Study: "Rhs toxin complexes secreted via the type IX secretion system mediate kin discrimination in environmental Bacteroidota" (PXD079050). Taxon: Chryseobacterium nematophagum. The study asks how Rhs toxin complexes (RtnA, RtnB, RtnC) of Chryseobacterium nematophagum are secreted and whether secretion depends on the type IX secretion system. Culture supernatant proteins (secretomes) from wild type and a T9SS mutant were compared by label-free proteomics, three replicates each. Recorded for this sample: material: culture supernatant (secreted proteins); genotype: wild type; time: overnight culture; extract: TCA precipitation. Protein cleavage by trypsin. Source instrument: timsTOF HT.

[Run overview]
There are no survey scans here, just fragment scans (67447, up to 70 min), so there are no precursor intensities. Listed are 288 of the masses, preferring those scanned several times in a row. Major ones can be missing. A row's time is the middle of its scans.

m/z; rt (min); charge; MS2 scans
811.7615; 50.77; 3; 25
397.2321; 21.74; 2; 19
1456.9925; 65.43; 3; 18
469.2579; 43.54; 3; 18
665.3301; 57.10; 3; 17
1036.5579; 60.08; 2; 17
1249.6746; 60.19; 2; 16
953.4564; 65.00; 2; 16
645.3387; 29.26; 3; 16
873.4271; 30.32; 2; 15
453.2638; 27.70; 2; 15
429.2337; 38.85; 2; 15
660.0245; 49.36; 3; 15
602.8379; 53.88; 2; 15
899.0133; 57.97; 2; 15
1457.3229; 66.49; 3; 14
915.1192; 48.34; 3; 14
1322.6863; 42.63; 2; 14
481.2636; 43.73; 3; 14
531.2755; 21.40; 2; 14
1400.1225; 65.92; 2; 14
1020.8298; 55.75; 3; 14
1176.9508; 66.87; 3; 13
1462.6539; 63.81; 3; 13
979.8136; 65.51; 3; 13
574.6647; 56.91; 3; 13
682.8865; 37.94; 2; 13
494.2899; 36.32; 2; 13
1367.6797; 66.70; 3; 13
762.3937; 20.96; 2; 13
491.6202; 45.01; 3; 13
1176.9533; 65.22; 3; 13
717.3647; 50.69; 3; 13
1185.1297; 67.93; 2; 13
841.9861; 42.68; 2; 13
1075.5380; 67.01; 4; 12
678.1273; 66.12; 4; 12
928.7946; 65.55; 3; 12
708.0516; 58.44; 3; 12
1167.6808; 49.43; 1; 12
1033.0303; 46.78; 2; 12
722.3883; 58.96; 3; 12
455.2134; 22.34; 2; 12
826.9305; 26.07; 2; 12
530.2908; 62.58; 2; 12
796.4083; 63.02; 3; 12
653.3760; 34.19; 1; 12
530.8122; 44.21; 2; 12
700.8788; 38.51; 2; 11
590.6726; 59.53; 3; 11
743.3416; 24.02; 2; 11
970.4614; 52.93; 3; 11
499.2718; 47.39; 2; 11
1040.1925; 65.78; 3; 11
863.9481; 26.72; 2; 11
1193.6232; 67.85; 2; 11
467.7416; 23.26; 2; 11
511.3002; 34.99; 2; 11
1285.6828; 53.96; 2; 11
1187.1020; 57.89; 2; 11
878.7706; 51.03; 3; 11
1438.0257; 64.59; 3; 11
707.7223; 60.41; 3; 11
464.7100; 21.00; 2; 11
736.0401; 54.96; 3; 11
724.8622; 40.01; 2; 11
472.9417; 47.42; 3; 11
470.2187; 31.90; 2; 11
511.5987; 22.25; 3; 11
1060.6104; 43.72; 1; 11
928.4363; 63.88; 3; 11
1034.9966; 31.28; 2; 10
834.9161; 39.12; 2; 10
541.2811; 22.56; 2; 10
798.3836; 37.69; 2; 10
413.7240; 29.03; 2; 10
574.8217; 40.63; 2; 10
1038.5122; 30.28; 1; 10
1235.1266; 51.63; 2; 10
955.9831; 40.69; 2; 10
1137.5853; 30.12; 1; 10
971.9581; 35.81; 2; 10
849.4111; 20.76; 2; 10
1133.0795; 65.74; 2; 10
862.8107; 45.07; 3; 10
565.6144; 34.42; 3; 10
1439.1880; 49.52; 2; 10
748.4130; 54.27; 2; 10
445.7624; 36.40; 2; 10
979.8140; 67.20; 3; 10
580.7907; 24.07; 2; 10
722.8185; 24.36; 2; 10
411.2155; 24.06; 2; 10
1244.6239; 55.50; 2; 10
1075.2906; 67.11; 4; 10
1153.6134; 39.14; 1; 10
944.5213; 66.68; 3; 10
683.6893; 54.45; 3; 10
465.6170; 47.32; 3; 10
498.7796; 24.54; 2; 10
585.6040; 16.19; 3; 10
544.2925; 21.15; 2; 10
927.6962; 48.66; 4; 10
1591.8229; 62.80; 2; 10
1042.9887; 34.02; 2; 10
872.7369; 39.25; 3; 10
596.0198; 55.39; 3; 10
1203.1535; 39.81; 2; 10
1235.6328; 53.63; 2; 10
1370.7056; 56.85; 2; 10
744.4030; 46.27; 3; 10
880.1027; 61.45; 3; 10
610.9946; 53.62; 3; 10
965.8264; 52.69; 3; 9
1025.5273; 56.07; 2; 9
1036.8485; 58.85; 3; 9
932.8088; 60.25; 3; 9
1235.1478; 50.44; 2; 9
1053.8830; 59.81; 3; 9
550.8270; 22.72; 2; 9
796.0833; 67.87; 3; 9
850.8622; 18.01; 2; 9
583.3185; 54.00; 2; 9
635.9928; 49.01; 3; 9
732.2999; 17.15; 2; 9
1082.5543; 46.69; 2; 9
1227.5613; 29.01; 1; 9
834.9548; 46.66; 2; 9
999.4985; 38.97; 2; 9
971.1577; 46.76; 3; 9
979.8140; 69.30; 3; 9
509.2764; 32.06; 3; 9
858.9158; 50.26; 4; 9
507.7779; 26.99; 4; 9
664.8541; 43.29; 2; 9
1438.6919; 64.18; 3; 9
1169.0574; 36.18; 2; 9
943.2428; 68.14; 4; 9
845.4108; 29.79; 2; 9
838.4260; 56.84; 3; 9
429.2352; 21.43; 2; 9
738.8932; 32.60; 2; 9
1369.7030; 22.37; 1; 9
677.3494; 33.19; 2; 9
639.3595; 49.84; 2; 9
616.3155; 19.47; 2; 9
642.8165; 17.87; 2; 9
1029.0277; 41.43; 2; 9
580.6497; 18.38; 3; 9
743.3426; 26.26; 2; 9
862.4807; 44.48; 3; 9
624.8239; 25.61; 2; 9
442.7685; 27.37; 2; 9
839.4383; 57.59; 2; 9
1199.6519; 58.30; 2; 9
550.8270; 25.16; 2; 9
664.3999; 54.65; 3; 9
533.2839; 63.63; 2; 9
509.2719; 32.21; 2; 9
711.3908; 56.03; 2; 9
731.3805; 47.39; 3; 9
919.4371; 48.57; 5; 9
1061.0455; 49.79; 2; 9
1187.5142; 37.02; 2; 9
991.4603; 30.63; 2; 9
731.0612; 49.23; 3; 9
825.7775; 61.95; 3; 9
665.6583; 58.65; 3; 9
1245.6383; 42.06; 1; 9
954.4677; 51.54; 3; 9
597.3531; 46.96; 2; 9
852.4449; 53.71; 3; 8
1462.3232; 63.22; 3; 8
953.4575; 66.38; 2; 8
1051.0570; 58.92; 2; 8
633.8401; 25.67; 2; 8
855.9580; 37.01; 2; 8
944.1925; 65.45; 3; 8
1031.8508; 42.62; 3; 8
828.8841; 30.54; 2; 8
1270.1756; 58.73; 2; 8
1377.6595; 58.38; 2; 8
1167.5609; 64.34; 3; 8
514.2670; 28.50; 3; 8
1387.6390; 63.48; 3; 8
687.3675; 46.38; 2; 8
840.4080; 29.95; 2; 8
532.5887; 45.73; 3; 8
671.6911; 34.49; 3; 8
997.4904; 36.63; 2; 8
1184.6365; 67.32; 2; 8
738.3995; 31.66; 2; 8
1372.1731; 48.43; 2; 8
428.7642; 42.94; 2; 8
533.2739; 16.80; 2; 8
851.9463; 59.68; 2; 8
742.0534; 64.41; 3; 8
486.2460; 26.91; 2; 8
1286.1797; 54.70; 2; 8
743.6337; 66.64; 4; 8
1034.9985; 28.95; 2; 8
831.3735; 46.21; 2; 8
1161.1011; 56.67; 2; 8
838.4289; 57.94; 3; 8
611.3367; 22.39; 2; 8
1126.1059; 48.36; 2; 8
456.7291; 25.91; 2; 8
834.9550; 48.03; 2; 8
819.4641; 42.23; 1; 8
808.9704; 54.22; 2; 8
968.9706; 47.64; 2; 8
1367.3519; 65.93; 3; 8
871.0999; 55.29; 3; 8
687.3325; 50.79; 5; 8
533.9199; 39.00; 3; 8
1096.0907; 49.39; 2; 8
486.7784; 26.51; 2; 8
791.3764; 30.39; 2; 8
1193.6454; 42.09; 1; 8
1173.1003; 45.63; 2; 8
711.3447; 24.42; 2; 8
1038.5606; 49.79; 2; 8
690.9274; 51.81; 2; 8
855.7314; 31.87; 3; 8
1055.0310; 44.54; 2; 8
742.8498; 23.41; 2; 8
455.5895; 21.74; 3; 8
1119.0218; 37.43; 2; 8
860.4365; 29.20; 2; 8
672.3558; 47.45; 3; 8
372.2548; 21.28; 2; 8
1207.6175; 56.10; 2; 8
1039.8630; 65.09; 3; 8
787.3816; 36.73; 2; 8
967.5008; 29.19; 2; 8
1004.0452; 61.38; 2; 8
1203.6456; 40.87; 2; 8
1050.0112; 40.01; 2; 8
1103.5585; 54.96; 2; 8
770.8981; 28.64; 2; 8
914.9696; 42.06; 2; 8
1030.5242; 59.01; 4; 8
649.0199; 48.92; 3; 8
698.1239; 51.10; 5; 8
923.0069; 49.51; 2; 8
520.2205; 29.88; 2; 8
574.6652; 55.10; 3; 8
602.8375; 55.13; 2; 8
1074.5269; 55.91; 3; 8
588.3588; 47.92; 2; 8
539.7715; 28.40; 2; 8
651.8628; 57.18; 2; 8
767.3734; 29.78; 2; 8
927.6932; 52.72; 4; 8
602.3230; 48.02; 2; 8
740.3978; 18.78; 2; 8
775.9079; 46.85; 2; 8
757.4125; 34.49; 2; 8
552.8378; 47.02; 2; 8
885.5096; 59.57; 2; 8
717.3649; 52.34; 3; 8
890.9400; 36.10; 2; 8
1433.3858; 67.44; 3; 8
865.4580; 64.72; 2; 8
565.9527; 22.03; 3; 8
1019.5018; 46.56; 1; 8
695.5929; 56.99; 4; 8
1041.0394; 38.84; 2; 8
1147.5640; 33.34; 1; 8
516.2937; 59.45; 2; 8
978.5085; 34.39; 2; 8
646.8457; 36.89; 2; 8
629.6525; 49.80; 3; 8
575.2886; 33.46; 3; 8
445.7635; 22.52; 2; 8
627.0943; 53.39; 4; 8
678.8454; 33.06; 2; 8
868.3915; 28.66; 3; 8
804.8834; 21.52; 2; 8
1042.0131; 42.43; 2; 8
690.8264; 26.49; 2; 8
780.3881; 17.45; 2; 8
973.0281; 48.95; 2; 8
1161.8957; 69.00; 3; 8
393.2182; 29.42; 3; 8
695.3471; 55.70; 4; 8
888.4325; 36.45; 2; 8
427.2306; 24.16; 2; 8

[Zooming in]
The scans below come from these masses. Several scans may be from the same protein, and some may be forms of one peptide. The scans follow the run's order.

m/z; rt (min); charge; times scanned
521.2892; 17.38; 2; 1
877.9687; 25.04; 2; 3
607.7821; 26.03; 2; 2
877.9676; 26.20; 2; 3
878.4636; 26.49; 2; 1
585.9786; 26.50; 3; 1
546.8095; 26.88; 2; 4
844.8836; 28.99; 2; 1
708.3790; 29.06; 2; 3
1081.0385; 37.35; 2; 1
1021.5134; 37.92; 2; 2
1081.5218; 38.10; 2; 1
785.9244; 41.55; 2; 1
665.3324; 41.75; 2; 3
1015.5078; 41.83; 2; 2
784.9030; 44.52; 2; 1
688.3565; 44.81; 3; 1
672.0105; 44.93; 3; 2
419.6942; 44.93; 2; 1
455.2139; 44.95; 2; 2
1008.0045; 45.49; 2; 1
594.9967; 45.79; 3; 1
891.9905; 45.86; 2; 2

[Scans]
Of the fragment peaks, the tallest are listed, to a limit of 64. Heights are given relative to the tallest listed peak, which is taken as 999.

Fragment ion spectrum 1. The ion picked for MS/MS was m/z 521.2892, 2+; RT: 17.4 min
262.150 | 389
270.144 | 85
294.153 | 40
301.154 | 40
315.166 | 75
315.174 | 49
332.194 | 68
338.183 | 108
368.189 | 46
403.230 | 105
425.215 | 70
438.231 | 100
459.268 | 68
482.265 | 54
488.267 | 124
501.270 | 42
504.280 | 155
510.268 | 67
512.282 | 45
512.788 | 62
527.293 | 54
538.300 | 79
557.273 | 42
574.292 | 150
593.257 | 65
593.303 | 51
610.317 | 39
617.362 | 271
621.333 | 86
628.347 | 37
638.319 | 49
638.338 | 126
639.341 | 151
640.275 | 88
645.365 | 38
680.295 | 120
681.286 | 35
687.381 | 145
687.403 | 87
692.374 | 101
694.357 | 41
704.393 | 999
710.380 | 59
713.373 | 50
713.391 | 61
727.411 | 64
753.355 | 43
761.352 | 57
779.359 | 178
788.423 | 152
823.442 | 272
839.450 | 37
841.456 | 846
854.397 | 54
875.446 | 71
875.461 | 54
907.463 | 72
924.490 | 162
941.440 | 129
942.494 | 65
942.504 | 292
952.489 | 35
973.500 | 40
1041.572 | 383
Shortlist:
* VTHSLTAQGK (near certain)
Source protein: Alkyl hydroperoxide reductase (D1632_09665, A0A3M7LCQ6)
Annotated peaks:
| m/z | ion |
|---|---|
| 704.393 | y7 |
| 841.456 | y8 |
| 1041.572 | p |
| 942.504 | y9 |
| 823.442 | y8-H2O |
| 617.362 | y6 |
| 924.490 | y9-H2O |
| 504.280 | y5 |
| 639.341 | b6 |
| 338.183 | b3 |
| 403.230 | y4 |
| 692.374 | b7-H2O |
| 621.333 | b6-H2O |
| 538.300 | b5 |
| 315.166 | y3-NH3 |
| 425.215 | b4 |
| 332.194 | y3 |
| 710.380 | b7 |
| 512.282 | p-H2O^2 |
| 301.154 | int(TAQ) |

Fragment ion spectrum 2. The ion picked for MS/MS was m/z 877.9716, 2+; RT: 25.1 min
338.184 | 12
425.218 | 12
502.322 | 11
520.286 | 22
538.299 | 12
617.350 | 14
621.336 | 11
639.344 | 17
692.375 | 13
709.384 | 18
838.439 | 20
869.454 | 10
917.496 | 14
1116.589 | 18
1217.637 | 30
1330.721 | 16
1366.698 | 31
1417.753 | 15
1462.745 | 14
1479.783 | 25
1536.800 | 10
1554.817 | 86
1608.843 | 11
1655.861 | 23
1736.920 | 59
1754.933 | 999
Relative to scan 1, the neutral mass is about 713.36 Da heavier. Recurring here: scan 1's b3, b4, b5 and b6. Shifted by that mass: that scan's y4 to 1116.589 (y10 here), y5 to 1217.637 (y11 here), y6 to 1330.721 (y12 here), y7 to 1417.753 (y13 here), y8 to 1554.817 (y14 here).
Shortlist:
* VTHSLTAQGKDDLIEK (near certain)
Source protein: Alkyl hydroperoxide reductase (D1632_09665, A0A3M7LCQ6)
Annotated peaks:
| m/z | ion |
|---|---|
| 1754.933 | p |
| 1554.817 | y14 |
| 1366.698 | b13 |
| 1217.637 | y11 |
| 1479.783 | b14 |
| 1655.861 | y15 |
| 520.286 | b5-H2O |
| 838.439 | b8 |
| 1116.589 | y10 |
| 709.384 | y13^2 |
| 639.344 | b6 |
| 1330.721 | y12 |
| 1417.753 | y13 |
| 917.496 | y8 |
| 617.350 | y5 |
| 1462.745 | b14-NH3 |
| 692.375 | b7-H2O |
| 538.299 | b5 |
| 338.184 | b3 |
| 425.218 | b4 |
| 502.322 | y4 |
| 1608.843 | b15 |
| 621.336 | b6-H2O |
| 1536.800 | y14-H2O |
| 869.454 | p-NH3^2 |

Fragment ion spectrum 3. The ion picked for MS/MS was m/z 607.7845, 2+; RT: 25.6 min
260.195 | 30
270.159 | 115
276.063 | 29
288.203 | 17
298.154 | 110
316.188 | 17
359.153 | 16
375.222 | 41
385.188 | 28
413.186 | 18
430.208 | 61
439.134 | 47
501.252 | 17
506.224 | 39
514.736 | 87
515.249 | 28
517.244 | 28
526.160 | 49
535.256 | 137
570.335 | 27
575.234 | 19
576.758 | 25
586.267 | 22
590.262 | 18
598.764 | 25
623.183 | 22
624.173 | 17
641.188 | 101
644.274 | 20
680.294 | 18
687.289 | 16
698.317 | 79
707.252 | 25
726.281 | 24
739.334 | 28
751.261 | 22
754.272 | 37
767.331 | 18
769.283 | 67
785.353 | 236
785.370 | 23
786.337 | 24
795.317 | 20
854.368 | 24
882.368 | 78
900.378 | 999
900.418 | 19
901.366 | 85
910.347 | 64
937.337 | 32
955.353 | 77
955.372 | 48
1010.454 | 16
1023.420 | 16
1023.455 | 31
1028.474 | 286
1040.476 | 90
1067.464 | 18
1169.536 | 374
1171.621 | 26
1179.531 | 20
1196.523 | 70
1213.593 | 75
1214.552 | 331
Shortlist:
* WKDSYC[Carbamidomethyl]DLK (near certain)
Source protein: Alkyl hydroperoxide reductase (D1632_09665, A0A3M7LCQ6)
Annotated peaks:
| m/z | ion |
|---|---|
| 900.378 | y7 |
| 1214.552 | p |
| 1028.474 | y8 |
| 785.353 | y6 |
| 535.256 | y4 |
| 298.154 | b2-NH3 |
| 514.736 | y8^2 |
| 698.317 | y5 |
| 882.368 | y7-H2O |
| 955.353 | b7 |
| 430.208 | b3 |
| 526.160 | int(DSYC[Carbamidomethyl]) |
| 375.222 | y3 |
| 506.224 | y8-NH3^2 |
| 937.337 | b7-H2O |
| 260.195 | y2 |
| 276.063 | int(C[Carbamidomethyl]D) |
| 517.244 | b4 |
| 598.764 | p-H2O^2 |
| 413.186 | b3-NH3 |
| 767.331 | y6-H2O |
| 680.294 | b5 |
| 1010.454 | y8-H2O |

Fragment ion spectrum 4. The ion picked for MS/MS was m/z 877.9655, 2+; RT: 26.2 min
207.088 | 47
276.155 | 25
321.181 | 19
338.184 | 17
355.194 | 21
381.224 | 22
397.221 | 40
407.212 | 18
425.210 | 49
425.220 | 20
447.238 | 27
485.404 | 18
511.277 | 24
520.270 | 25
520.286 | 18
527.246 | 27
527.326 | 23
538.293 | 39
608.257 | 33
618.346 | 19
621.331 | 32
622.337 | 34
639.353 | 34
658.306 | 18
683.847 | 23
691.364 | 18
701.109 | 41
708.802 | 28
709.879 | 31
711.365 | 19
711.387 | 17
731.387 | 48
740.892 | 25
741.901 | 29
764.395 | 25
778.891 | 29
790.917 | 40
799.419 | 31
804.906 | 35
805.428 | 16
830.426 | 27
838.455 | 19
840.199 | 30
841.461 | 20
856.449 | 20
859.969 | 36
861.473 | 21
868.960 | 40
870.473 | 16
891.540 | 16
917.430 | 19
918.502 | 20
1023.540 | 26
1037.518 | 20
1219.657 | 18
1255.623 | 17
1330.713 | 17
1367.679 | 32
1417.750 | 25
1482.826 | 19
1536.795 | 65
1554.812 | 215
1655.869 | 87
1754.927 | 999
The same precursor as scan 2. The peaks in common include scan 2's b4, b5, b6, b8, y12, y13, y14 and y15.
Shortlist:
* VTHSLTAQGKDDLIEK (near certain)
Source protein: Alkyl hydroperoxide reductase (D1632_09665, A0A3M7LCQ6)
Annotated peaks:
| m/z | ion |
|---|---|
| 1754.927 | p |
| 1554.812 | y14 |
| 1655.869 | y15 |
| 1536.795 | y14-H2O |
| 425.210 | b4 |
| 731.387 | b14-H2O^2 |
| 868.960 | p-H2O^2 |
| 397.221 | a4 |
| 538.293 | b5 |
| 804.906 | b15^2 |
| 639.353 | b6 |
| 621.331 | b6-H2O |
| 1023.540 | b10 |
| 276.155 | y2 |
| 1417.750 | y13 |
| 683.847 | b13^2 |
| 838.455 | b8 |
| 407.212 | b4-H2O |
| 520.286 | b5-H2O |
| 338.184 | b3 |
| 1330.713 | y12 |

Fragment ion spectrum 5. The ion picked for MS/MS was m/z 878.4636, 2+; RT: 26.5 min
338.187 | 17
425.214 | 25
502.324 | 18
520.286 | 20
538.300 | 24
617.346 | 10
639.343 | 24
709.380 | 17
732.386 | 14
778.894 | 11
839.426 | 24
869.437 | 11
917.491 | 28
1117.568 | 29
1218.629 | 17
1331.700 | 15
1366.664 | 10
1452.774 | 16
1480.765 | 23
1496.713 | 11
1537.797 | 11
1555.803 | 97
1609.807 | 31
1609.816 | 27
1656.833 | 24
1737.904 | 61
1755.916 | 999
Relative to scan 2, this peptide measures about 0.98 Da heavier. Shared peaks include that scan's b3, b4, b5, b6, y4, y5 and y8. Moved by the same mass: scan 2's b8 to 839.426, b14 to 1480.765, b15 to 1609.807, y10 to 1117.568, y11 to 1218.629.
Shortlist:
* VTHSLTAQ[Deamidated]GKDDLIEK (near certain)
Source protein: Alkyl hydroperoxide reductase (D1632_09665, A0A3M7LCQ6)
Annotated peaks:
| m/z | ion |
|---|---|
| 1755.916 | p |
| 1555.803 | y14 |
| 1609.807 | b15 |
| 1117.568 | y10 |
| 917.491 | y8 |
| 425.214 | b4 |
| 1656.833 | y15 |
| 839.426 | b8 |
| 538.300 | b5 |
| 639.343 | b6 |
| 1480.765 | b14 |
| 520.286 | b5-H2O |
| 502.324 | y4 |
| 1218.629 | y11 |
| 338.187 | b3 |
| 1452.774 | a14 |
| 1331.700 | y12 |
| 732.386 | y6 |
| 1537.797 | y14-H2O |
| 617.346 | y5 |

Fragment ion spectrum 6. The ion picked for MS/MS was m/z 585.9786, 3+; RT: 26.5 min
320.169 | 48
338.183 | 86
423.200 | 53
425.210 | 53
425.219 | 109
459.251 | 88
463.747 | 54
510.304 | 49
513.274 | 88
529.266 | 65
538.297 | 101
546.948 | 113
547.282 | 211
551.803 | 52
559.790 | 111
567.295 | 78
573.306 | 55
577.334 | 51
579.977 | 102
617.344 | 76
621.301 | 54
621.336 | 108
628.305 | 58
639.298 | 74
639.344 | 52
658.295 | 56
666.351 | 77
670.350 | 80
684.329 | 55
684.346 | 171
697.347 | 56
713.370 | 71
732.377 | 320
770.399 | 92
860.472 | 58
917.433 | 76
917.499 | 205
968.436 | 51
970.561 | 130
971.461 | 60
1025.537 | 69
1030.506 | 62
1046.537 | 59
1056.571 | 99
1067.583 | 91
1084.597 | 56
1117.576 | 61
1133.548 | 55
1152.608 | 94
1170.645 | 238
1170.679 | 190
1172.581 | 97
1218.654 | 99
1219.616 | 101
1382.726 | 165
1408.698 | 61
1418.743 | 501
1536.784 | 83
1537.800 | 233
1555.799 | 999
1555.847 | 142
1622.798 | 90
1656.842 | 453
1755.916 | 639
The same neutral mass as scan 5, at another charge and at about the same time. Recurring here: that scan's b5, b6, y5, y6, y8, y10, y14 and y15.
Shortlist:
* VTHSLTAQ[Deamidated]GKDDLIEK (near certain)
Source protein: Alkyl hydroperoxide reductase (D1632_09665, A0A3M7LCQ6)
Annotated peaks:
| m/z | ion |
|---|---|
| 1555.799 | y14 |
| 1755.916 | p |
| 1418.743 | y13 |
| 1656.842 | y15 |
| 732.377 | y6 |
| 1537.800 | y14-H2O |
| 917.499 | y8 |
| 684.346 | b13^2 |
| 621.336 | b6-H2O |
| 579.977 | p-H2O^3 |
| 538.297 | b5 |
| 459.251 | y8^2 |
| 338.183 | b3 |
| 666.351 | y12^2 |
| 617.344 | y5 |
| 1117.576 | y10 |
| 1046.537 | y9 |
| 860.472 | y7 |
| 425.210 | b4 |
| 639.344 | b6 |
| 510.304 | a5 |
| 320.169 | b3-H2O |

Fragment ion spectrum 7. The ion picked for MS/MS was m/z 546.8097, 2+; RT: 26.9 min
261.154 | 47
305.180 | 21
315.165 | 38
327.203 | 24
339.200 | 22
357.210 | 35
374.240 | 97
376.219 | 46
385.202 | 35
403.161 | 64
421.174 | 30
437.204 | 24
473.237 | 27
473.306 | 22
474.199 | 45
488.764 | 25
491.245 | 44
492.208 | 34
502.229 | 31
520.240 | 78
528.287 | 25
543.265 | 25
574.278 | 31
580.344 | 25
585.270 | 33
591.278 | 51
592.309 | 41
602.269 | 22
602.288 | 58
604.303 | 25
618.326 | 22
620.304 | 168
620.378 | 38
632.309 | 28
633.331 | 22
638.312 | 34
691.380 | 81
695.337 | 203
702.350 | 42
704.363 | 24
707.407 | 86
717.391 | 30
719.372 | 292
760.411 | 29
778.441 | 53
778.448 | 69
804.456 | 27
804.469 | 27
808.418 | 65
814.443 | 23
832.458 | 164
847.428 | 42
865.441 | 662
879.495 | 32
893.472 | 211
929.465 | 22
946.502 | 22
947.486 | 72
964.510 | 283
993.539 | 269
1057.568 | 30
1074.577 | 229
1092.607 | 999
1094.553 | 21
Shortlist:
* KADASFVLNK (near certain)
Source protein: Alkyl hydroperoxide reductase (D1632_09665, A0A3M7LCQ6)
Annotated peaks:
| m/z | ion |
|---|---|
| 1092.607 | p |
| 719.372 | b7 |
| 964.510 | y9 |
| 893.472 | y8 |
| 620.304 | b6 |
| 832.458 | b8 |
| 374.240 | y3 |
| 707.407 | y6 |
| 691.380 | a7 |
| 947.486 | y9-NH3 |
| 778.448 | y7 |
| 602.288 | b6-H2O |
| 261.154 | y2 |
| 702.350 | b7-NH3 |
| 592.309 | a6 |
| 315.165 | b3 |
| 620.378 | y5 |
| 357.210 | y3-NH3 |
| 421.174 | int(DASF) |
| 473.237 | b5 |
| 804.456 | a8 |
| 327.203 | int(VLN) |
| 814.443 | b8-H2O |
| 929.465 | b9-NH3 |
| 946.502 | b9 |
| 473.306 | y4 |
Probable second peptide in the scan: VKGLGFDAASK [z=2] - y3 305.180, y4 376.219, y5 491.245, y6 638.312, y7 695.337, b7 717.391, y8 808.418, y9 865.441, y10 993.539

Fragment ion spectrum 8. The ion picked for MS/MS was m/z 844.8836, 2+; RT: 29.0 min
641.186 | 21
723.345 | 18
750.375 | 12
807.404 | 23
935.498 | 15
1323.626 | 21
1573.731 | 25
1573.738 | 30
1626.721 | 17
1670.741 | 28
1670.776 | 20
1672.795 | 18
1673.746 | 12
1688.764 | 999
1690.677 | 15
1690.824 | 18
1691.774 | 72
Shortlist:
* DSYC[Carbamidomethyl]DLKGTSGPNFK (very likely)
Source protein: Alkyl hydroperoxide reductase (D1632_09665, A0A3M7LCQ6)
Annotated peaks:
| m/z | ion |
|---|---|
| 1688.764 | p |
| 1573.731 | y14 |
| 807.404 | y8 |
| 1323.626 | y12 |
| 641.186 | b5 |
| 935.498 | y9 |
| 750.375 | y7 |

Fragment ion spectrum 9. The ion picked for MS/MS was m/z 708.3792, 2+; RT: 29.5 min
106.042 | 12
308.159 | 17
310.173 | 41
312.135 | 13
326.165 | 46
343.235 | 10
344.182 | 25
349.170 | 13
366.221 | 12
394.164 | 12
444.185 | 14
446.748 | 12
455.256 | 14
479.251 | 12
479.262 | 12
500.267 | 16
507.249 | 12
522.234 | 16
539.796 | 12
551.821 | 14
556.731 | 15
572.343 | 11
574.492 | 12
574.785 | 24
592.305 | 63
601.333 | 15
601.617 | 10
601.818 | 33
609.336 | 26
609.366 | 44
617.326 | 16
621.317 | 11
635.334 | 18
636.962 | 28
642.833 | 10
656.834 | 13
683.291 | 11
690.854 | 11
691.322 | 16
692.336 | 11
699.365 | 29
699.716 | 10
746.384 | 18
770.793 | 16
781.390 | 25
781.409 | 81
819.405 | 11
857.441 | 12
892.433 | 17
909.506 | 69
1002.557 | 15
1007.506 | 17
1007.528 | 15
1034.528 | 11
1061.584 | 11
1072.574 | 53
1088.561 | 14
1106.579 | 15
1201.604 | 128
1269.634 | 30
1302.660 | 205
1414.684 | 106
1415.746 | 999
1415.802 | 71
Shortlist:
* ITEYKGDLSVYK (near certain)
Source protein: Alkyl hydroperoxide reductase (D1632_09665, A0A3M7LCQ6)
Annotated peaks:
| m/z | ion |
|---|---|
| 1415.746 | p |
| 1302.660 | y11 |
| 1201.604 | y10 |
| 781.409 | y7 |
| 909.506 | y8 |
| 592.305 | y10-H2O^2 |
| 1072.574 | y9 |
| 326.165 | b3-H2O |
| 609.366 | y5 |
| 310.173 | y2 |
| 1269.634 | b11 |
| 699.365 | p-H2O^2 |
| 344.182 | b3 |
| 635.334 | b5 |
| 1007.506 | b9 |
| 617.326 | b5-H2O |
| 1106.579 | b10 |
| 1088.561 | b10-H2O |
| 455.256 | y8^2 |
| 394.164 | int(TEY) |
| 479.251 | y4-NH3 |
| 446.748 | y8-NH3^2 |
| 507.249 | b4 |
| 642.833 | y11-H2O^2 |

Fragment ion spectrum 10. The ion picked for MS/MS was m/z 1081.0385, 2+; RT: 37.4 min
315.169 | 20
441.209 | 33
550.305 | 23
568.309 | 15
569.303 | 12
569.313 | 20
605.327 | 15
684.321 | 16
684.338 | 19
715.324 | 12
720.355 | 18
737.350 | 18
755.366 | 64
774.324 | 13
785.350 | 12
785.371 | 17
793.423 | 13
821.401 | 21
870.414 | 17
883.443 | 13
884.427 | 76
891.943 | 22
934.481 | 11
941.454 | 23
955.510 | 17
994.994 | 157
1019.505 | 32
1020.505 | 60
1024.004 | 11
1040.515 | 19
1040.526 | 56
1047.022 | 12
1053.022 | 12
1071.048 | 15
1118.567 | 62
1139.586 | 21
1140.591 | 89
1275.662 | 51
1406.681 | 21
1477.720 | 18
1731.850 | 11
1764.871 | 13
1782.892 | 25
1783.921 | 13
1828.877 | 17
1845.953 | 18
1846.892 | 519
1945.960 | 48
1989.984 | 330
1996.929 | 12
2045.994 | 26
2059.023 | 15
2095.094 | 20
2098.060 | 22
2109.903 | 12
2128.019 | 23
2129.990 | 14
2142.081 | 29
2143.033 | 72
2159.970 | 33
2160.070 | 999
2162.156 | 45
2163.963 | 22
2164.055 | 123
Shortlist:
* NTVPGSQAPDLM[Oxidation]ITDSNGSIK (very likely)
Source protein: Alkyl hydroperoxide reductase (D1632_09665, A0A3M7LCQ6)
Annotated peaks:
| m/z | ion |
|---|---|
| 1846.892 | y18 |
| 755.366 | b8 |
| 1945.960 | y19 |
| 441.209 | int(PGSQA) |
| 1782.892 | y18-CH4SO |
| 1406.681 | y13 |
| 821.401 | y8 |
| 315.169 | b3 |
| 684.338 | b7 |
| 737.350 | b8-H2O |
| 720.355 | y7 |
| 1477.720 | y14 |
| 1828.877 | y18-H2O |
| 605.327 | y6 |
| 1996.929 | b20-H2O |
| 1731.850 | y17-H2O |
| 934.481 | y9 |
| 1024.004 | y20^2 |

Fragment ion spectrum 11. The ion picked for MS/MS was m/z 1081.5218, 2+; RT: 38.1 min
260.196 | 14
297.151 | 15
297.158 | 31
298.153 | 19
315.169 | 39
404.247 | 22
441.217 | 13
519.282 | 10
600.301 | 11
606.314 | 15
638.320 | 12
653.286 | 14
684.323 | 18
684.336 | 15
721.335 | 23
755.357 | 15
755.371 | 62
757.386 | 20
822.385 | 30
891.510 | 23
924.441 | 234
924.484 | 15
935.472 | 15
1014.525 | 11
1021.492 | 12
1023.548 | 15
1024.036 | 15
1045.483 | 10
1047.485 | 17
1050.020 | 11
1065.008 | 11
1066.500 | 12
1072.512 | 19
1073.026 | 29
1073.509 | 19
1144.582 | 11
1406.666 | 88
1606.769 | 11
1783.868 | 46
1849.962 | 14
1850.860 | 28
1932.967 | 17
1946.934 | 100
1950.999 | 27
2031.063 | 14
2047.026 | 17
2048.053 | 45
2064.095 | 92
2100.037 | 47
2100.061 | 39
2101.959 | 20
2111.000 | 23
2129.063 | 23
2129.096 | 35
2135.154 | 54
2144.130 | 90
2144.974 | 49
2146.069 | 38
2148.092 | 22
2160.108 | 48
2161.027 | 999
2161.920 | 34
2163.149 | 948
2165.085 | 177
Compared with scan 10, the neutral mass is about 0.97 Da heavier. The peaks in common include scan 10's b3, b7 and b8. Moved by the same mass: scan 10's y7 to 721.335, y8 to 822.385, y19 to 1946.934.
Shortlist:
* NTVPGSQAPDLM[Oxidation]ITDSN[Deamidated]GSIK (very likely)
Source protein: Alkyl hydroperoxide reductase (D1632_09665, A0A3M7LCQ6)
Annotated peaks:
| m/z | ion |
|---|---|
| 924.441 | y18^2 |
| 1946.934 | y19 |
| 755.371 | b8 |
| 1783.868 | y18-CH4SO |
| 315.169 | b3 |
| 297.158 | b3-H2O |
| 822.385 | y8 |
| 1073.026 | p-NH3^2 |
| 721.335 | y7 |
| 404.247 | y4 |
| 1072.512 | p-H2O^2 |
| 935.472 | y9 |
| 606.314 | y6 |
| 684.336 | b7 |
| 260.196 | y2 |
| 1606.769 | y15 |
| 519.282 | y5 |

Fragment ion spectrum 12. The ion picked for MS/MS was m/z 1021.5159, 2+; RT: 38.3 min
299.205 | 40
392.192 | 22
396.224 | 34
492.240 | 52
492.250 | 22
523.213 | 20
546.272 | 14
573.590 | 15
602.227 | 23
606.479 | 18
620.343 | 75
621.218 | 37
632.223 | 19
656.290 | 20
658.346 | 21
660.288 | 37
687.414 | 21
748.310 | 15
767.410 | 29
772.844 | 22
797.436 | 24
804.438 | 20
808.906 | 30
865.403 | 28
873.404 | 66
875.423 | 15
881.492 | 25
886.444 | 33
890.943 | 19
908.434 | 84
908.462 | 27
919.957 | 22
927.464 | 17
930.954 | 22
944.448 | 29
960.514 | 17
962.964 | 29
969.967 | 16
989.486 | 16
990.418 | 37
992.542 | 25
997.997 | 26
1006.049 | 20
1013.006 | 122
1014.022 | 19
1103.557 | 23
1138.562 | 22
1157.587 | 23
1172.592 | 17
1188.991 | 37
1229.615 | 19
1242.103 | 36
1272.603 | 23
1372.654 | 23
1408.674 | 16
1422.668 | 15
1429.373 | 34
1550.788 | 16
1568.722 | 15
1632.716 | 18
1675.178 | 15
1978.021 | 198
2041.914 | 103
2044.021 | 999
Shortlist:
* IIAISGDTDM[Oxidation]EIFKNSSGK (very likely)
Source protein: Alkyl hydroperoxide reductase (D1632_09665, A0A3M7LCQ6)
Annotated peaks:
| m/z | ion |
|---|---|
| 1013.006 | p-NH3^2 |
| 908.434 | y17^2 |
| 620.343 | y6 |
| 492.240 | y5 |
| 886.444 | b9 |
| 767.410 | y7 |
| 1372.654 | y12 |
| 772.844 | y14^2 |
| 919.957 | b17^2 |
| 1138.562 | y10-H2O |
| 1550.788 | b14 |
| 1422.668 | b13 |

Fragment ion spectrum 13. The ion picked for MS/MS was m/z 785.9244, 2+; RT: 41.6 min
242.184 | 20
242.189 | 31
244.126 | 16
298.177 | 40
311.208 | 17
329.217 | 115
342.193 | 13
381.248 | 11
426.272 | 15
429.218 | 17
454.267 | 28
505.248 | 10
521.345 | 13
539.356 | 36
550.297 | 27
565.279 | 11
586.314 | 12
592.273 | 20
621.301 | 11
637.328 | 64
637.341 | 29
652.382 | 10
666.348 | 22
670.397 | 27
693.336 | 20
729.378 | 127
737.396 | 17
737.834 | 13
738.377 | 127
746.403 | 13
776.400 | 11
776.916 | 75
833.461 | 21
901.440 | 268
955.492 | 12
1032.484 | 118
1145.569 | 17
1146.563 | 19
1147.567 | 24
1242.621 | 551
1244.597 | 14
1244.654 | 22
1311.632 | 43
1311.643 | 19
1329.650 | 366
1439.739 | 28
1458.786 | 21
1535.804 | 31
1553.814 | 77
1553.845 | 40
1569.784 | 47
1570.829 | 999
Shortlist:
* LKSPIMYTSFVER (near certain)
Source protein: Alkyl hydroperoxide reductase (D1632_09665, A0A3M7LCQ6)
Annotated peaks:
| m/z | ion |
|---|---|
| 1570.829 | p |
| 1242.621 | y10 |
| 1329.650 | y11 |
| 901.440 | y7 |
| 729.378 | y12^2 |
| 738.377 | y6 |
| 1032.484 | y8 |
| 329.217 | b3 |
| 776.916 | p-H2O^2 |
| 637.328 | y5 |
| 298.177 | int(SPI) |
| 539.356 | b5 |
| 242.189 | b2 |
| 1439.739 | y12-H2O |
| 550.297 | y4 |
| 670.397 | b6 |
| 1147.567 | y9+2i |
| 833.461 | b7 |
| 1146.563 | y9+i |
| 1311.643 | y11-H2O |
| 1145.569 | y9 |
| 429.218 | int(SPIM) |
| 311.208 | b3-H2O |
| 426.272 | b4 |
| 521.345 | b5-H2O |
| 505.248 | int(PIMY) |
| 652.382 | b6-H2O |

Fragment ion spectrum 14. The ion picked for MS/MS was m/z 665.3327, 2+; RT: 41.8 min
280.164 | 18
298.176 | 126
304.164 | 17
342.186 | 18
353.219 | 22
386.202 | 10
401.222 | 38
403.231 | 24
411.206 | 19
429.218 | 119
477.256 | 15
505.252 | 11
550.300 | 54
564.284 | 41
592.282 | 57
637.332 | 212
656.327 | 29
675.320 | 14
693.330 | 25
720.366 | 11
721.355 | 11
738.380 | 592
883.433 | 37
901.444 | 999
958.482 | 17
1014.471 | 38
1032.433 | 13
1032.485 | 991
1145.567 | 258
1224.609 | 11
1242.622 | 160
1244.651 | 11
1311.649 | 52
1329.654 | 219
Relative to scan 13, the neutral mass is about 241.18 Da lighter. The peaks in common include scan 13's y4, y5, y6, y7, y8, y9 and y10. Shifted by that mass: that scan's b5 to 298.176 (b3 here), b6 to 429.218 (b4 here), b7 to 592.282 (b5 here).
Shortlist:
* SPIMYTSFVER (near certain)
Source protein: Alkyl hydroperoxide reductase (D1632_09665, A0A3M7LCQ6)
Annotated peaks:
| m/z | ion |
|---|---|
| 901.444 | y7 |
| 1032.485 | y8 |
| 738.380 | y6 |
| 1145.567 | y9 |
| 1329.654 | p |
| 637.332 | y5 |
| 1242.622 | y10 |
| 298.176 | b3 |
| 429.218 | b4 |
| 592.282 | b5 |
| 550.300 | y4 |
| 564.284 | y9-H2O^2 |
| 1014.471 | y8-H2O |
| 401.222 | a4 |
| 883.433 | y7-H2O |
| 656.327 | p-H2O^2 |
| 693.330 | b6 |
| 403.231 | y3 |
| 411.206 | b4-H2O |
| 342.186 | int(PIM) |
| 280.164 | b3-H2O |
| 304.164 | y2 |
| 675.320 | b6-H2O |
| 505.252 | int(PIMY) |
| 721.355 | y6-NH3 |
| 1224.609 | y10-H2O |
| 720.366 | y6-H2O |
| 386.202 | y3-NH3 |

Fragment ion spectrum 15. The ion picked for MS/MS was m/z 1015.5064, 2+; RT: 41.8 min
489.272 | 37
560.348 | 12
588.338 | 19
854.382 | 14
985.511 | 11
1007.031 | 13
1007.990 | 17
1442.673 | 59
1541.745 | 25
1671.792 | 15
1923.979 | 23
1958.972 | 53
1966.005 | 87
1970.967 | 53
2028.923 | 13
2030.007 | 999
Shortlist:
* FVLEVPKEYAPYQGM[Oxidation]SR (toss-up)
Source protein: Alkyl hydroperoxide reductase (D1632_09665, A0A3M7LCQ6), if the peptide is right
Annotated peaks:
| m/z | ion |
|---|---|
| 2030.007 | p |
| 1442.673 | y12 |
| 489.272 | b4 |
| 1541.745 | y13 |
| 588.338 | b5 |
| 854.382 | y7 |
| 560.348 | a5 |

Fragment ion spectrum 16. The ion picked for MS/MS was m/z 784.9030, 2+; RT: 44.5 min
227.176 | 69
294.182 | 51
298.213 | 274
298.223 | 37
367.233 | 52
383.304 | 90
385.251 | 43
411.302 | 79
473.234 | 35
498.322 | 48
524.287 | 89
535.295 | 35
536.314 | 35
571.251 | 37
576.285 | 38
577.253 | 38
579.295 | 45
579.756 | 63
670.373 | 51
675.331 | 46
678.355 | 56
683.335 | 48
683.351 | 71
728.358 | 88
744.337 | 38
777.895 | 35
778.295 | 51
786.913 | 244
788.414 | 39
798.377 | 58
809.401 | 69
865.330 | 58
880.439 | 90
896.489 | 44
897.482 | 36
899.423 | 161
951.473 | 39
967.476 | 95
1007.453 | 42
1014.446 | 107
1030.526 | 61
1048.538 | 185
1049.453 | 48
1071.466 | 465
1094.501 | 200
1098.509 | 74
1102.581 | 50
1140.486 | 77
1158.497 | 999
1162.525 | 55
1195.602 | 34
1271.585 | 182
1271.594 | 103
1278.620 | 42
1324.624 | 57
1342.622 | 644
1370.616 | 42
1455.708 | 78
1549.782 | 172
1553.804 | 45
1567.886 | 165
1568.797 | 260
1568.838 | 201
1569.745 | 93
Shortlist:
* IIAISGDTDM[Oxidation]EIFK (near certain)
Source protein: Alkyl hydroperoxide reductase (D1632_09665, A0A3M7LCQ6)
Annotated peaks:
| m/z | ion |
|---|---|
| 1158.497 | y10 |
| 1342.622 | y12 |
| 1071.466 | y9 |
| 298.213 | b3 |
| 1568.797 | p |
| 1094.501 | y10-CH4SO |
| 1271.585 | y11 |
| 899.423 | y7 |
| 1014.446 | y8 |
| 383.304 | a4 |
| 728.358 | y13^2 |
| 411.302 | b4 |
| 1455.708 | y13 |
| 1140.486 | y10-H2O |
| 683.351 | y5 |
| 227.176 | b2 |
| 579.756 | y10^2 |
| 798.377 | y6 |
| 1324.624 | y12-H2O |
| 1162.525 | b11 |
| 294.182 | y2 |
| 670.373 | b7 |
| 498.322 | b5 |
| 1278.620 | y12-CH4SO |
| 571.251 | y10-NH3^2 |
| 536.314 | y4 |

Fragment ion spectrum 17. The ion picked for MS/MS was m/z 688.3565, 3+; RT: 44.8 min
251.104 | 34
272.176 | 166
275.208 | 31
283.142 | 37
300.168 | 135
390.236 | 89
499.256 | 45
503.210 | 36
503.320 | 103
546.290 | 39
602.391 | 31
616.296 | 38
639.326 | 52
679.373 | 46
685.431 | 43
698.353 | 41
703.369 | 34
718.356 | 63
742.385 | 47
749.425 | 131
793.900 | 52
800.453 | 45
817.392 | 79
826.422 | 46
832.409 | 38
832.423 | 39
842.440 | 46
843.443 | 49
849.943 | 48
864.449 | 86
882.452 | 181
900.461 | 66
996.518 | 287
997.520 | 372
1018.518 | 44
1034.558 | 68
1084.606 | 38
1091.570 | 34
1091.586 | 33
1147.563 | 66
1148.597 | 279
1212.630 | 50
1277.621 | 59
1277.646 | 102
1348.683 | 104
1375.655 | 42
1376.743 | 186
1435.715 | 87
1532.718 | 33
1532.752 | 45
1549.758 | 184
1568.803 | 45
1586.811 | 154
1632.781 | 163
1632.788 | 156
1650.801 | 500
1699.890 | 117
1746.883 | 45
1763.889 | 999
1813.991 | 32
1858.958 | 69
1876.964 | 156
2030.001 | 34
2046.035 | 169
Shortlist:
* WLITNSAEGGGLDM[Oxidation]VIDKK (near certain)
Source protein: Alkyl hydroperoxide reductase (D1632_09665, A0A3M7LCQ6)
Annotated peaks:
| m/z | ion |
|---|---|
| 1763.889 | y17 |
| 1650.801 | y16 |
| 1148.597 | y11 |
| 1549.758 | y15 |
| 882.452 | y17^2 |
| 272.176 | a2 |
| 1632.788 | y16-H2O |
| 1876.964 | y18 |
| 1586.811 | y16-CH4SO |
| 300.168 | b2 |
| 749.425 | y6 |
| 1699.890 | y17-CH4SO |
| 1348.683 | y13 |
| 503.320 | y4 |
| 1277.646 | y12 |
| 390.236 | y3 |
| 1435.715 | y14 |
| 864.449 | y7 |
| 817.392 | y16-NH3^2 |
| 1858.958 | y18-H2O |
| 1034.558 | y9 |
| 718.356 | y14^2 |
| 639.326 | y12^2 |
| 800.453 | y7-CH4SO |
| 1746.883 | y17-NH3 |
| 685.431 | y6-CH4SO |
| 698.353 | b6-NH3 |
| 546.290 | y10^2 |
| 1084.606 | y11-CH4SO |
| 1091.570 | y10 |
| 1532.718 | y15-NH3 |
| 275.208 | y2 |
| 602.391 | y5 |

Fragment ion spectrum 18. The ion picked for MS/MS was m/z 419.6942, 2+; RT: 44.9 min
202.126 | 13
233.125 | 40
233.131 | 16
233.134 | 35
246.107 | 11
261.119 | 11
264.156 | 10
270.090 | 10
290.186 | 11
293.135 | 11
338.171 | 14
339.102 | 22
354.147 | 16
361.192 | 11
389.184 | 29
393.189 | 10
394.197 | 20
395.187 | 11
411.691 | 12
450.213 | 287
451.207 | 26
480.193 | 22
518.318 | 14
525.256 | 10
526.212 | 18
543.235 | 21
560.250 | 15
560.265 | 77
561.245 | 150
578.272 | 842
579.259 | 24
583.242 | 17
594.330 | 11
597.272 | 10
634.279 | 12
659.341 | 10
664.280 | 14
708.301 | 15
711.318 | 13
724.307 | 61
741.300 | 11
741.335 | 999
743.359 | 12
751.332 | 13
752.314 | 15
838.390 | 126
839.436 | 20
Shortlist:
* PYQGMSR (very likely)
Source protein: Alkyl hydroperoxide reductase (D1632_09665, A0A3M7LCQ6)
Annotated peaks:
| m/z | ion |
|---|---|
| 741.335 | y6 |
| 578.272 | y5 |
| 450.213 | y4 |
| 561.245 | y5-NH3 |
| 838.390 | p |
| 560.265 | y5-H2O |
| 724.307 | y6-NH3 |
| 389.184 | b3 |
| 480.193 | int(YQGM) |
| 233.131 | a2 |
| 664.280 | b6 |
| 361.192 | a3 |
| 261.119 | b2 |
| 393.189 | y3 |

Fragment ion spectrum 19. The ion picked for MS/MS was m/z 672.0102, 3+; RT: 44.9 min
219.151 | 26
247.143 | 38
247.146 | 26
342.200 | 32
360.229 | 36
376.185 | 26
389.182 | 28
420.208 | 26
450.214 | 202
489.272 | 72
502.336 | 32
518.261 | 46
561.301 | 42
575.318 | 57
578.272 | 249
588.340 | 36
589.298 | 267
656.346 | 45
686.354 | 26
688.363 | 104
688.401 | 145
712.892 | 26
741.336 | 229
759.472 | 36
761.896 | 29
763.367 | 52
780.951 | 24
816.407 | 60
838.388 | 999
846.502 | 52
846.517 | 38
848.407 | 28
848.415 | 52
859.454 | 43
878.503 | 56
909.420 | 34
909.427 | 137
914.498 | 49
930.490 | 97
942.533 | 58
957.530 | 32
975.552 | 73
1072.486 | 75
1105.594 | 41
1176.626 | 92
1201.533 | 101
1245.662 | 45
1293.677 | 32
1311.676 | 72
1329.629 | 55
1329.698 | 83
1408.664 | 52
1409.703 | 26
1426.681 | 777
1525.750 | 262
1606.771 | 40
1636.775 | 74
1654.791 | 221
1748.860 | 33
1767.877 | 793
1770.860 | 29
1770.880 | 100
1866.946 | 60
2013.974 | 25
Compared with scan 18, this peptide measures about 1175.63 Da heavier. The peaks in common include that scan's y4, y5 and y6.
Shortlist:
* FVLEVPKEYAPYQGMSR (near certain)
Source protein: Alkyl hydroperoxide reductase (D1632_09665, A0A3M7LCQ6)
Annotated peaks:
| m/z | ion |
|---|---|
| 838.388 | y7 |
| 1767.877 | y15 |
| 1426.681 | y12 |
| 589.298 | int(PKEYA) |
| 1525.750 | y13 |
| 578.272 | y5 |
| 741.336 | y6 |
| 1654.791 | y14 |
| 450.214 | y4 |
| 909.427 | y8 |
| 1201.533 | y10 |
| 1176.626 | b10 |
| 1072.486 | y9 |
| 1636.775 | y14-H2O |
| 489.272 | b4 |
| 1866.946 | y16 |
| 942.533 | b8 |
| 1329.629 | y11 |
| 1408.664 | y12-H2O |
| 518.261 | int(PKEY) |
| 1105.594 | b9 |
| 247.143 | b2 |
| 360.229 | b3 |
| 588.340 | b5 |
| 389.182 | int(PYQ) |
| 686.354 | int(PKEYAP) |
| 219.151 | a2 |

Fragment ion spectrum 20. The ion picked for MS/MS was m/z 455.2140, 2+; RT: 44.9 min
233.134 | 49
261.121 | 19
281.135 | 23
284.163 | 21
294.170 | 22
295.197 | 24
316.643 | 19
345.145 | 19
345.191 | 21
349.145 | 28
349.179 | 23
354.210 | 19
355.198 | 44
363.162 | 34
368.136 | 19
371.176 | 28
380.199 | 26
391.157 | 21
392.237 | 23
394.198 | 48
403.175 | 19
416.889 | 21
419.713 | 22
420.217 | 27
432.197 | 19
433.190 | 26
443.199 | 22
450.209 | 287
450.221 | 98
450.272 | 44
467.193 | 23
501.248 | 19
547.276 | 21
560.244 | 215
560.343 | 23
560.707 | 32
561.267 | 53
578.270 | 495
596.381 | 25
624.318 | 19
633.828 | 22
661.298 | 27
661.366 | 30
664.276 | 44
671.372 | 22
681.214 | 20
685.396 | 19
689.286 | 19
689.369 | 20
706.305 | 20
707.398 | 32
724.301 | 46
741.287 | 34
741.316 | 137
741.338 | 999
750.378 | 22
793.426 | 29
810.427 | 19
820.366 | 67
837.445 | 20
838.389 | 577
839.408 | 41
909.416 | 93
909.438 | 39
Compared with scan 18, the neutral mass is about 71.04 Da heavier. Shared peaks include that scan's y4, y5 and y6.
Shortlist:
* APYQGMSR (very likely)
Source protein: Alkyl hydroperoxide reductase (D1632_09665, A0A3M7LCQ6)
Annotated peaks:
| m/z | ion |
|---|---|
| 741.338 | y6 |
| 838.389 | y7 |
| 578.270 | y5 |
| 450.209 | y4 |
| 820.366 | y7-H2O |
| 724.301 | y6-NH3 |
| 664.276 | int(PYQGMS) |
| 371.176 | y6^2 |
| 433.190 | y4-NH3 |
| 443.199 | b4-NH3 |
| 432.197 | y4-H2O |

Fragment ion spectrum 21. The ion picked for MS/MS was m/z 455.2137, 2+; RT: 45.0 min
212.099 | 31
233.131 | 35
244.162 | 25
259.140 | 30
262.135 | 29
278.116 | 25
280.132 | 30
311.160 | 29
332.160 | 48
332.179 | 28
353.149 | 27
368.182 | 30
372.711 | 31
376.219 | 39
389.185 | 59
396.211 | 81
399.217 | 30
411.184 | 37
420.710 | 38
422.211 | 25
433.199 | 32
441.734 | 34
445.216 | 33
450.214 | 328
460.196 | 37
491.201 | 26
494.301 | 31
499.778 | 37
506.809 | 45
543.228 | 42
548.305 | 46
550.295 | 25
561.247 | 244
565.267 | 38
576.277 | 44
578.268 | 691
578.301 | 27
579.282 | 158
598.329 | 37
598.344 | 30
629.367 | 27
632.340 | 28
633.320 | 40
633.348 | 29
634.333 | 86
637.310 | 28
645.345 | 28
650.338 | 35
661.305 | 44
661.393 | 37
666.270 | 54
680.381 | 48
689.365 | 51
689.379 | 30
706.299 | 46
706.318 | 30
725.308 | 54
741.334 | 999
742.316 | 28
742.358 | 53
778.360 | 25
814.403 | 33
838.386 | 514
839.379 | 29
The same precursor as scan 20 and at about the same time. Shared peaks include scan 20's y4, y5, y6 and y7.
Shortlist:
* APYQGMSR (very likely)
Source protein: Alkyl hydroperoxide reductase (D1632_09665, A0A3M7LCQ6)
Annotated peaks:
| m/z | ion |
|---|---|
| 741.334 | y6 |
| 578.268 | y5 |
| 838.386 | y7 |
| 450.214 | y4 |
| 561.247 | y5-NH3 |
| 332.160 | b3 |
| 411.184 | y7-NH3^2 |

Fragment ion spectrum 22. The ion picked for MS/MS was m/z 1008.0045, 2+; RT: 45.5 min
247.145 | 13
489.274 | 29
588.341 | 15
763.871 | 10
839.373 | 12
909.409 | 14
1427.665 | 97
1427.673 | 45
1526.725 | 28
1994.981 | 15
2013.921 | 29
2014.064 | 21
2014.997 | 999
Against scan 19, the neutral mass is about 0.99 Da heavier. The peaks in common include that scan's b2, b4 and b5. Moved by the same mass: that scan's y7 to 839.373, y12 to 1427.665, y13 to 1526.725.
Shortlist:
* FVLEVPKEYAPYQ[Deamidated]GMSR (likely)
Source protein: Alkyl hydroperoxide reductase (D1632_09665, A0A3M7LCQ6), if the peptide is right
Annotated peaks:
| m/z | ion |
|---|---|
| 2014.997 | p |
| 1427.665 | y12 |
| 489.274 | b4 |
| 1526.725 | y13 |
| 588.341 | b5 |
| 247.145 | b2 |
| 839.373 | y7 |
| 763.871 | y13^2 |

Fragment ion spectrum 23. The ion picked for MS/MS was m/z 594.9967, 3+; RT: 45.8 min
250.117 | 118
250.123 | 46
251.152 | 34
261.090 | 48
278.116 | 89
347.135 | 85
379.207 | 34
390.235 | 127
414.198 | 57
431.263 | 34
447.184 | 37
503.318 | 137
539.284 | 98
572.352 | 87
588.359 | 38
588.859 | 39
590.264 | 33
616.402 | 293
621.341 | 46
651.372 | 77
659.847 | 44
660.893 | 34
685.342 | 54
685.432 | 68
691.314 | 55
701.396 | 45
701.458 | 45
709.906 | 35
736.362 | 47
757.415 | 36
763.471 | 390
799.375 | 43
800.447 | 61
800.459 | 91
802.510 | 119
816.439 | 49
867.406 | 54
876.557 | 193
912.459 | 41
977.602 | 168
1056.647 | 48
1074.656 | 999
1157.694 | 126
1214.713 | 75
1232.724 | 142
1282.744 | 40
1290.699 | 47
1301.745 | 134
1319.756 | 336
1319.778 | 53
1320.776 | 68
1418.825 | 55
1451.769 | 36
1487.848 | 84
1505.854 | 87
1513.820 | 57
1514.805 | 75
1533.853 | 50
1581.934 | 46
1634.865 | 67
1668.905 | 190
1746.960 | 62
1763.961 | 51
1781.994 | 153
Shortlist:
* NYSVSGTPTIFLLDKK (near certain)
Source protein: Alkyl hydroperoxide reductase (D1632_09665, A0A3M7LCQ6)
Annotated peaks:
| m/z | ion |
|---|---|
| 1074.656 | y9 |
| 763.471 | y6 |
| 1319.756 | y12 |
| 616.402 | y5 |
| 876.557 | y7 |
| 1668.905 | y15 |
| 977.602 | y8 |
| 1232.724 | y11 |
| 503.318 | y4 |
| 1301.745 | y12-H2O |
| 390.235 | y3 |
| 1157.694 | y10-H2O |
| 250.117 | a2 |
| 278.116 | b2 |
| 1505.854 | y14 |
| 347.135 | b3-H2O |
| 1487.848 | y14-H2O |
| 651.372 | y12-H2O^2 |
| 1214.713 | y11-H2O |
| 685.432 | int(PTIFLL) |
| 1418.825 | y13 |
| 1056.647 | y9-H2O |
| 261.090 | b2-NH3 |
| 701.396 | y13-NH3^2 |
| 588.859 | y10^2+i |
| 588.359 | y10^2 |
| 447.184 | b4-NH3 |

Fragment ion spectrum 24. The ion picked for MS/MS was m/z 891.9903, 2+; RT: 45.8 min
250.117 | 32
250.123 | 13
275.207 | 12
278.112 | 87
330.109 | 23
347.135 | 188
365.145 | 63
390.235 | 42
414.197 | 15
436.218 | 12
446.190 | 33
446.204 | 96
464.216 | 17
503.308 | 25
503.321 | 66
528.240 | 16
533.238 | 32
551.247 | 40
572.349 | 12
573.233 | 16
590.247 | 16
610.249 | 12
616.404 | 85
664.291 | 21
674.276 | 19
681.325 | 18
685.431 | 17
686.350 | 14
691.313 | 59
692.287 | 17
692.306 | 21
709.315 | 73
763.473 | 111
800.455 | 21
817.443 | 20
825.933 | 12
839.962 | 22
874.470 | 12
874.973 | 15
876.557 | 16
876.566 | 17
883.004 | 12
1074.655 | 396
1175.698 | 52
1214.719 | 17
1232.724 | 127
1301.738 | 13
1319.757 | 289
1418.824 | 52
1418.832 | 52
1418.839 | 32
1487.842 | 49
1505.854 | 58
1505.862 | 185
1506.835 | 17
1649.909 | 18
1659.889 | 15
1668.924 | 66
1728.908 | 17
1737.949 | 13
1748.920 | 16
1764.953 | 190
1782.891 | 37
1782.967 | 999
Same neutral mass as scan 23, at another charge and at about the same time. The peaks in common include that scan's y6, y7, y9, y11, y12, y13, y14 and y15.
Shortlist:
* NYSVSGTPTIFLLDKK (near certain)
Source protein: Alkyl hydroperoxide reductase (D1632_09665, A0A3M7LCQ6)
Annotated peaks:
| m/z | ion |
|---|---|
| 1782.967 | p |
| 1074.655 | y9 |
| 1319.757 | y12 |
| 347.135 | b3-H2O |
| 1232.724 | y11 |
| 763.473 | y6 |
| 446.204 | b4-H2O |
| 278.112 | b2 |
| 616.404 | y5 |
| 709.315 | b7 |
| 1668.924 | y15 |
| 503.321 | y4 |
| 365.145 | b3 |
| 691.313 | b7-H2O |
| 1505.854 | y14 |
| 1418.824 | y13 |
| 1175.698 | y10 |
| 1487.842 | y14-H2O |
| 390.235 | y3 |
| 551.247 | b5 |
| 533.238 | b5-H2O |
| 250.117 | a2 |
| 681.325 | a7 |
| 692.287 | b7-NH3 |
| 685.431 | int(PTIFLL) |
| 1214.719 | y11-H2O |
| 464.216 | b4 |
| 876.557 | y7 |
| 1301.738 | y12-H2O |
| 275.207 | y2 |
| 436.218 | a4 |

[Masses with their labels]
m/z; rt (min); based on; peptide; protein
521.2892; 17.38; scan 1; VTHSLTAQGK; Alkyl hydroperoxide reductase (A0A3M7LCQ6)
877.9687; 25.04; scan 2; VTHSLTAQGKDDLIEK; Alkyl hydroperoxide reductase (A0A3M7LCQ6)
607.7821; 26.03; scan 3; WKDSYC[Carbamidomethyl]DLK; Alkyl hydroperoxide reductase (A0A3M7LCQ6)
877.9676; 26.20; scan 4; VTHSLTAQGKDDLIEK; Alkyl hydroperoxide reductase (A0A3M7LCQ6)
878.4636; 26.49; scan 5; VTHSLTAQ[Deamidated]GKDDLIEK; Alkyl hydroperoxide reductase (A0A3M7LCQ6)
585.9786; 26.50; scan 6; VTHSLTAQ[Deamidated]GKDDLIEK; Alkyl hydroperoxide reductase (A0A3M7LCQ6)
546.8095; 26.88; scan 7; KADASFVLNK; Alkyl hydroperoxide reductase (A0A3M7LCQ6)
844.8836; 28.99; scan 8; DSYC[Carbamidomethyl]DLKGTSGPNFK; Alkyl hydroperoxide reductase (A0A3M7LCQ6)
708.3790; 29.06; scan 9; ITEYKGDLSVYK; Alkyl hydroperoxide reductase (A0A3M7LCQ6)
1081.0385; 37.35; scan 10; NTVPGSQAPDLM[Oxidation]ITDSNGSIK; Alkyl hydroperoxide reductase (A0A3M7LCQ6)
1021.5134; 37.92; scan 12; IIAISGDTDM[Oxidation]EIFKNSSGK; Alkyl hydroperoxide reductase (A0A3M7LCQ6)
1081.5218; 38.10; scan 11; NTVPGSQAPDLM[Oxidation]ITDSN[Deamidated]GSIK; Alkyl hydroperoxide reductase (A0A3M7LCQ6)
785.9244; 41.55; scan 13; LKSPIMYTSFVER; Alkyl hydroperoxide reductase (A0A3M7LCQ6)
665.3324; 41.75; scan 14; SPIMYTSFVER; Alkyl hydroperoxide reductase (A0A3M7LCQ6)
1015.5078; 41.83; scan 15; FVLEVPKEYAPYQGM[Oxidation]SR (uncertain); Alkyl hydroperoxide reductase (A0A3M7LCQ6), if the peptide is right
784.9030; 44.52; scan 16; IIAISGDTDM[Oxidation]EIFK; Alkyl hydroperoxide reductase (A0A3M7LCQ6)
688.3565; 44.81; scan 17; WLITNSAEGGGLDM[Oxidation]VIDKK; Alkyl hydroperoxide reductase (A0A3M7LCQ6)
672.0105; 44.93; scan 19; FVLEVPKEYAPYQGMSR; Alkyl hydroperoxide reductase (A0A3M7LCQ6)
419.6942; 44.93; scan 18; PYQGMSR; Alkyl hydroperoxide reductase (A0A3M7LCQ6)
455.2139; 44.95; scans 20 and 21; APYQGMSR; Alkyl hydroperoxide reductase (A0A3M7LCQ6)
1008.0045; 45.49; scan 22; FVLEVPKEYAPYQ[Deamidated]GMSR (uncertain); Alkyl hydroperoxide reductase (A0A3M7LCQ6), if the peptide is right
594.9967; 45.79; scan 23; NYSVSGTPTIFLLDKK; Alkyl hydroperoxide reductase (A0A3M7LCQ6)
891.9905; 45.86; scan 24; NYSVSGTPTIFLLDKK; Alkyl hydroperoxide reductase (A0A3M7LCQ6)

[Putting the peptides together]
- Scans 1, 2, 3, 4, 5, 6, 7, 8, 9, 10, 11, 12, 13, 14, 16, 17, 18, 19, 20, 21, 23 and 24: 16 peptides of Alkyl hydroperoxide reductase (D1632_09665, A0A3M7LCQ6). These scans cover residues 60-95, 261-289, 300-332, 380-398, 401-433 and 440-449 of its 449 residues. Scans 15 and 22 may belong here too.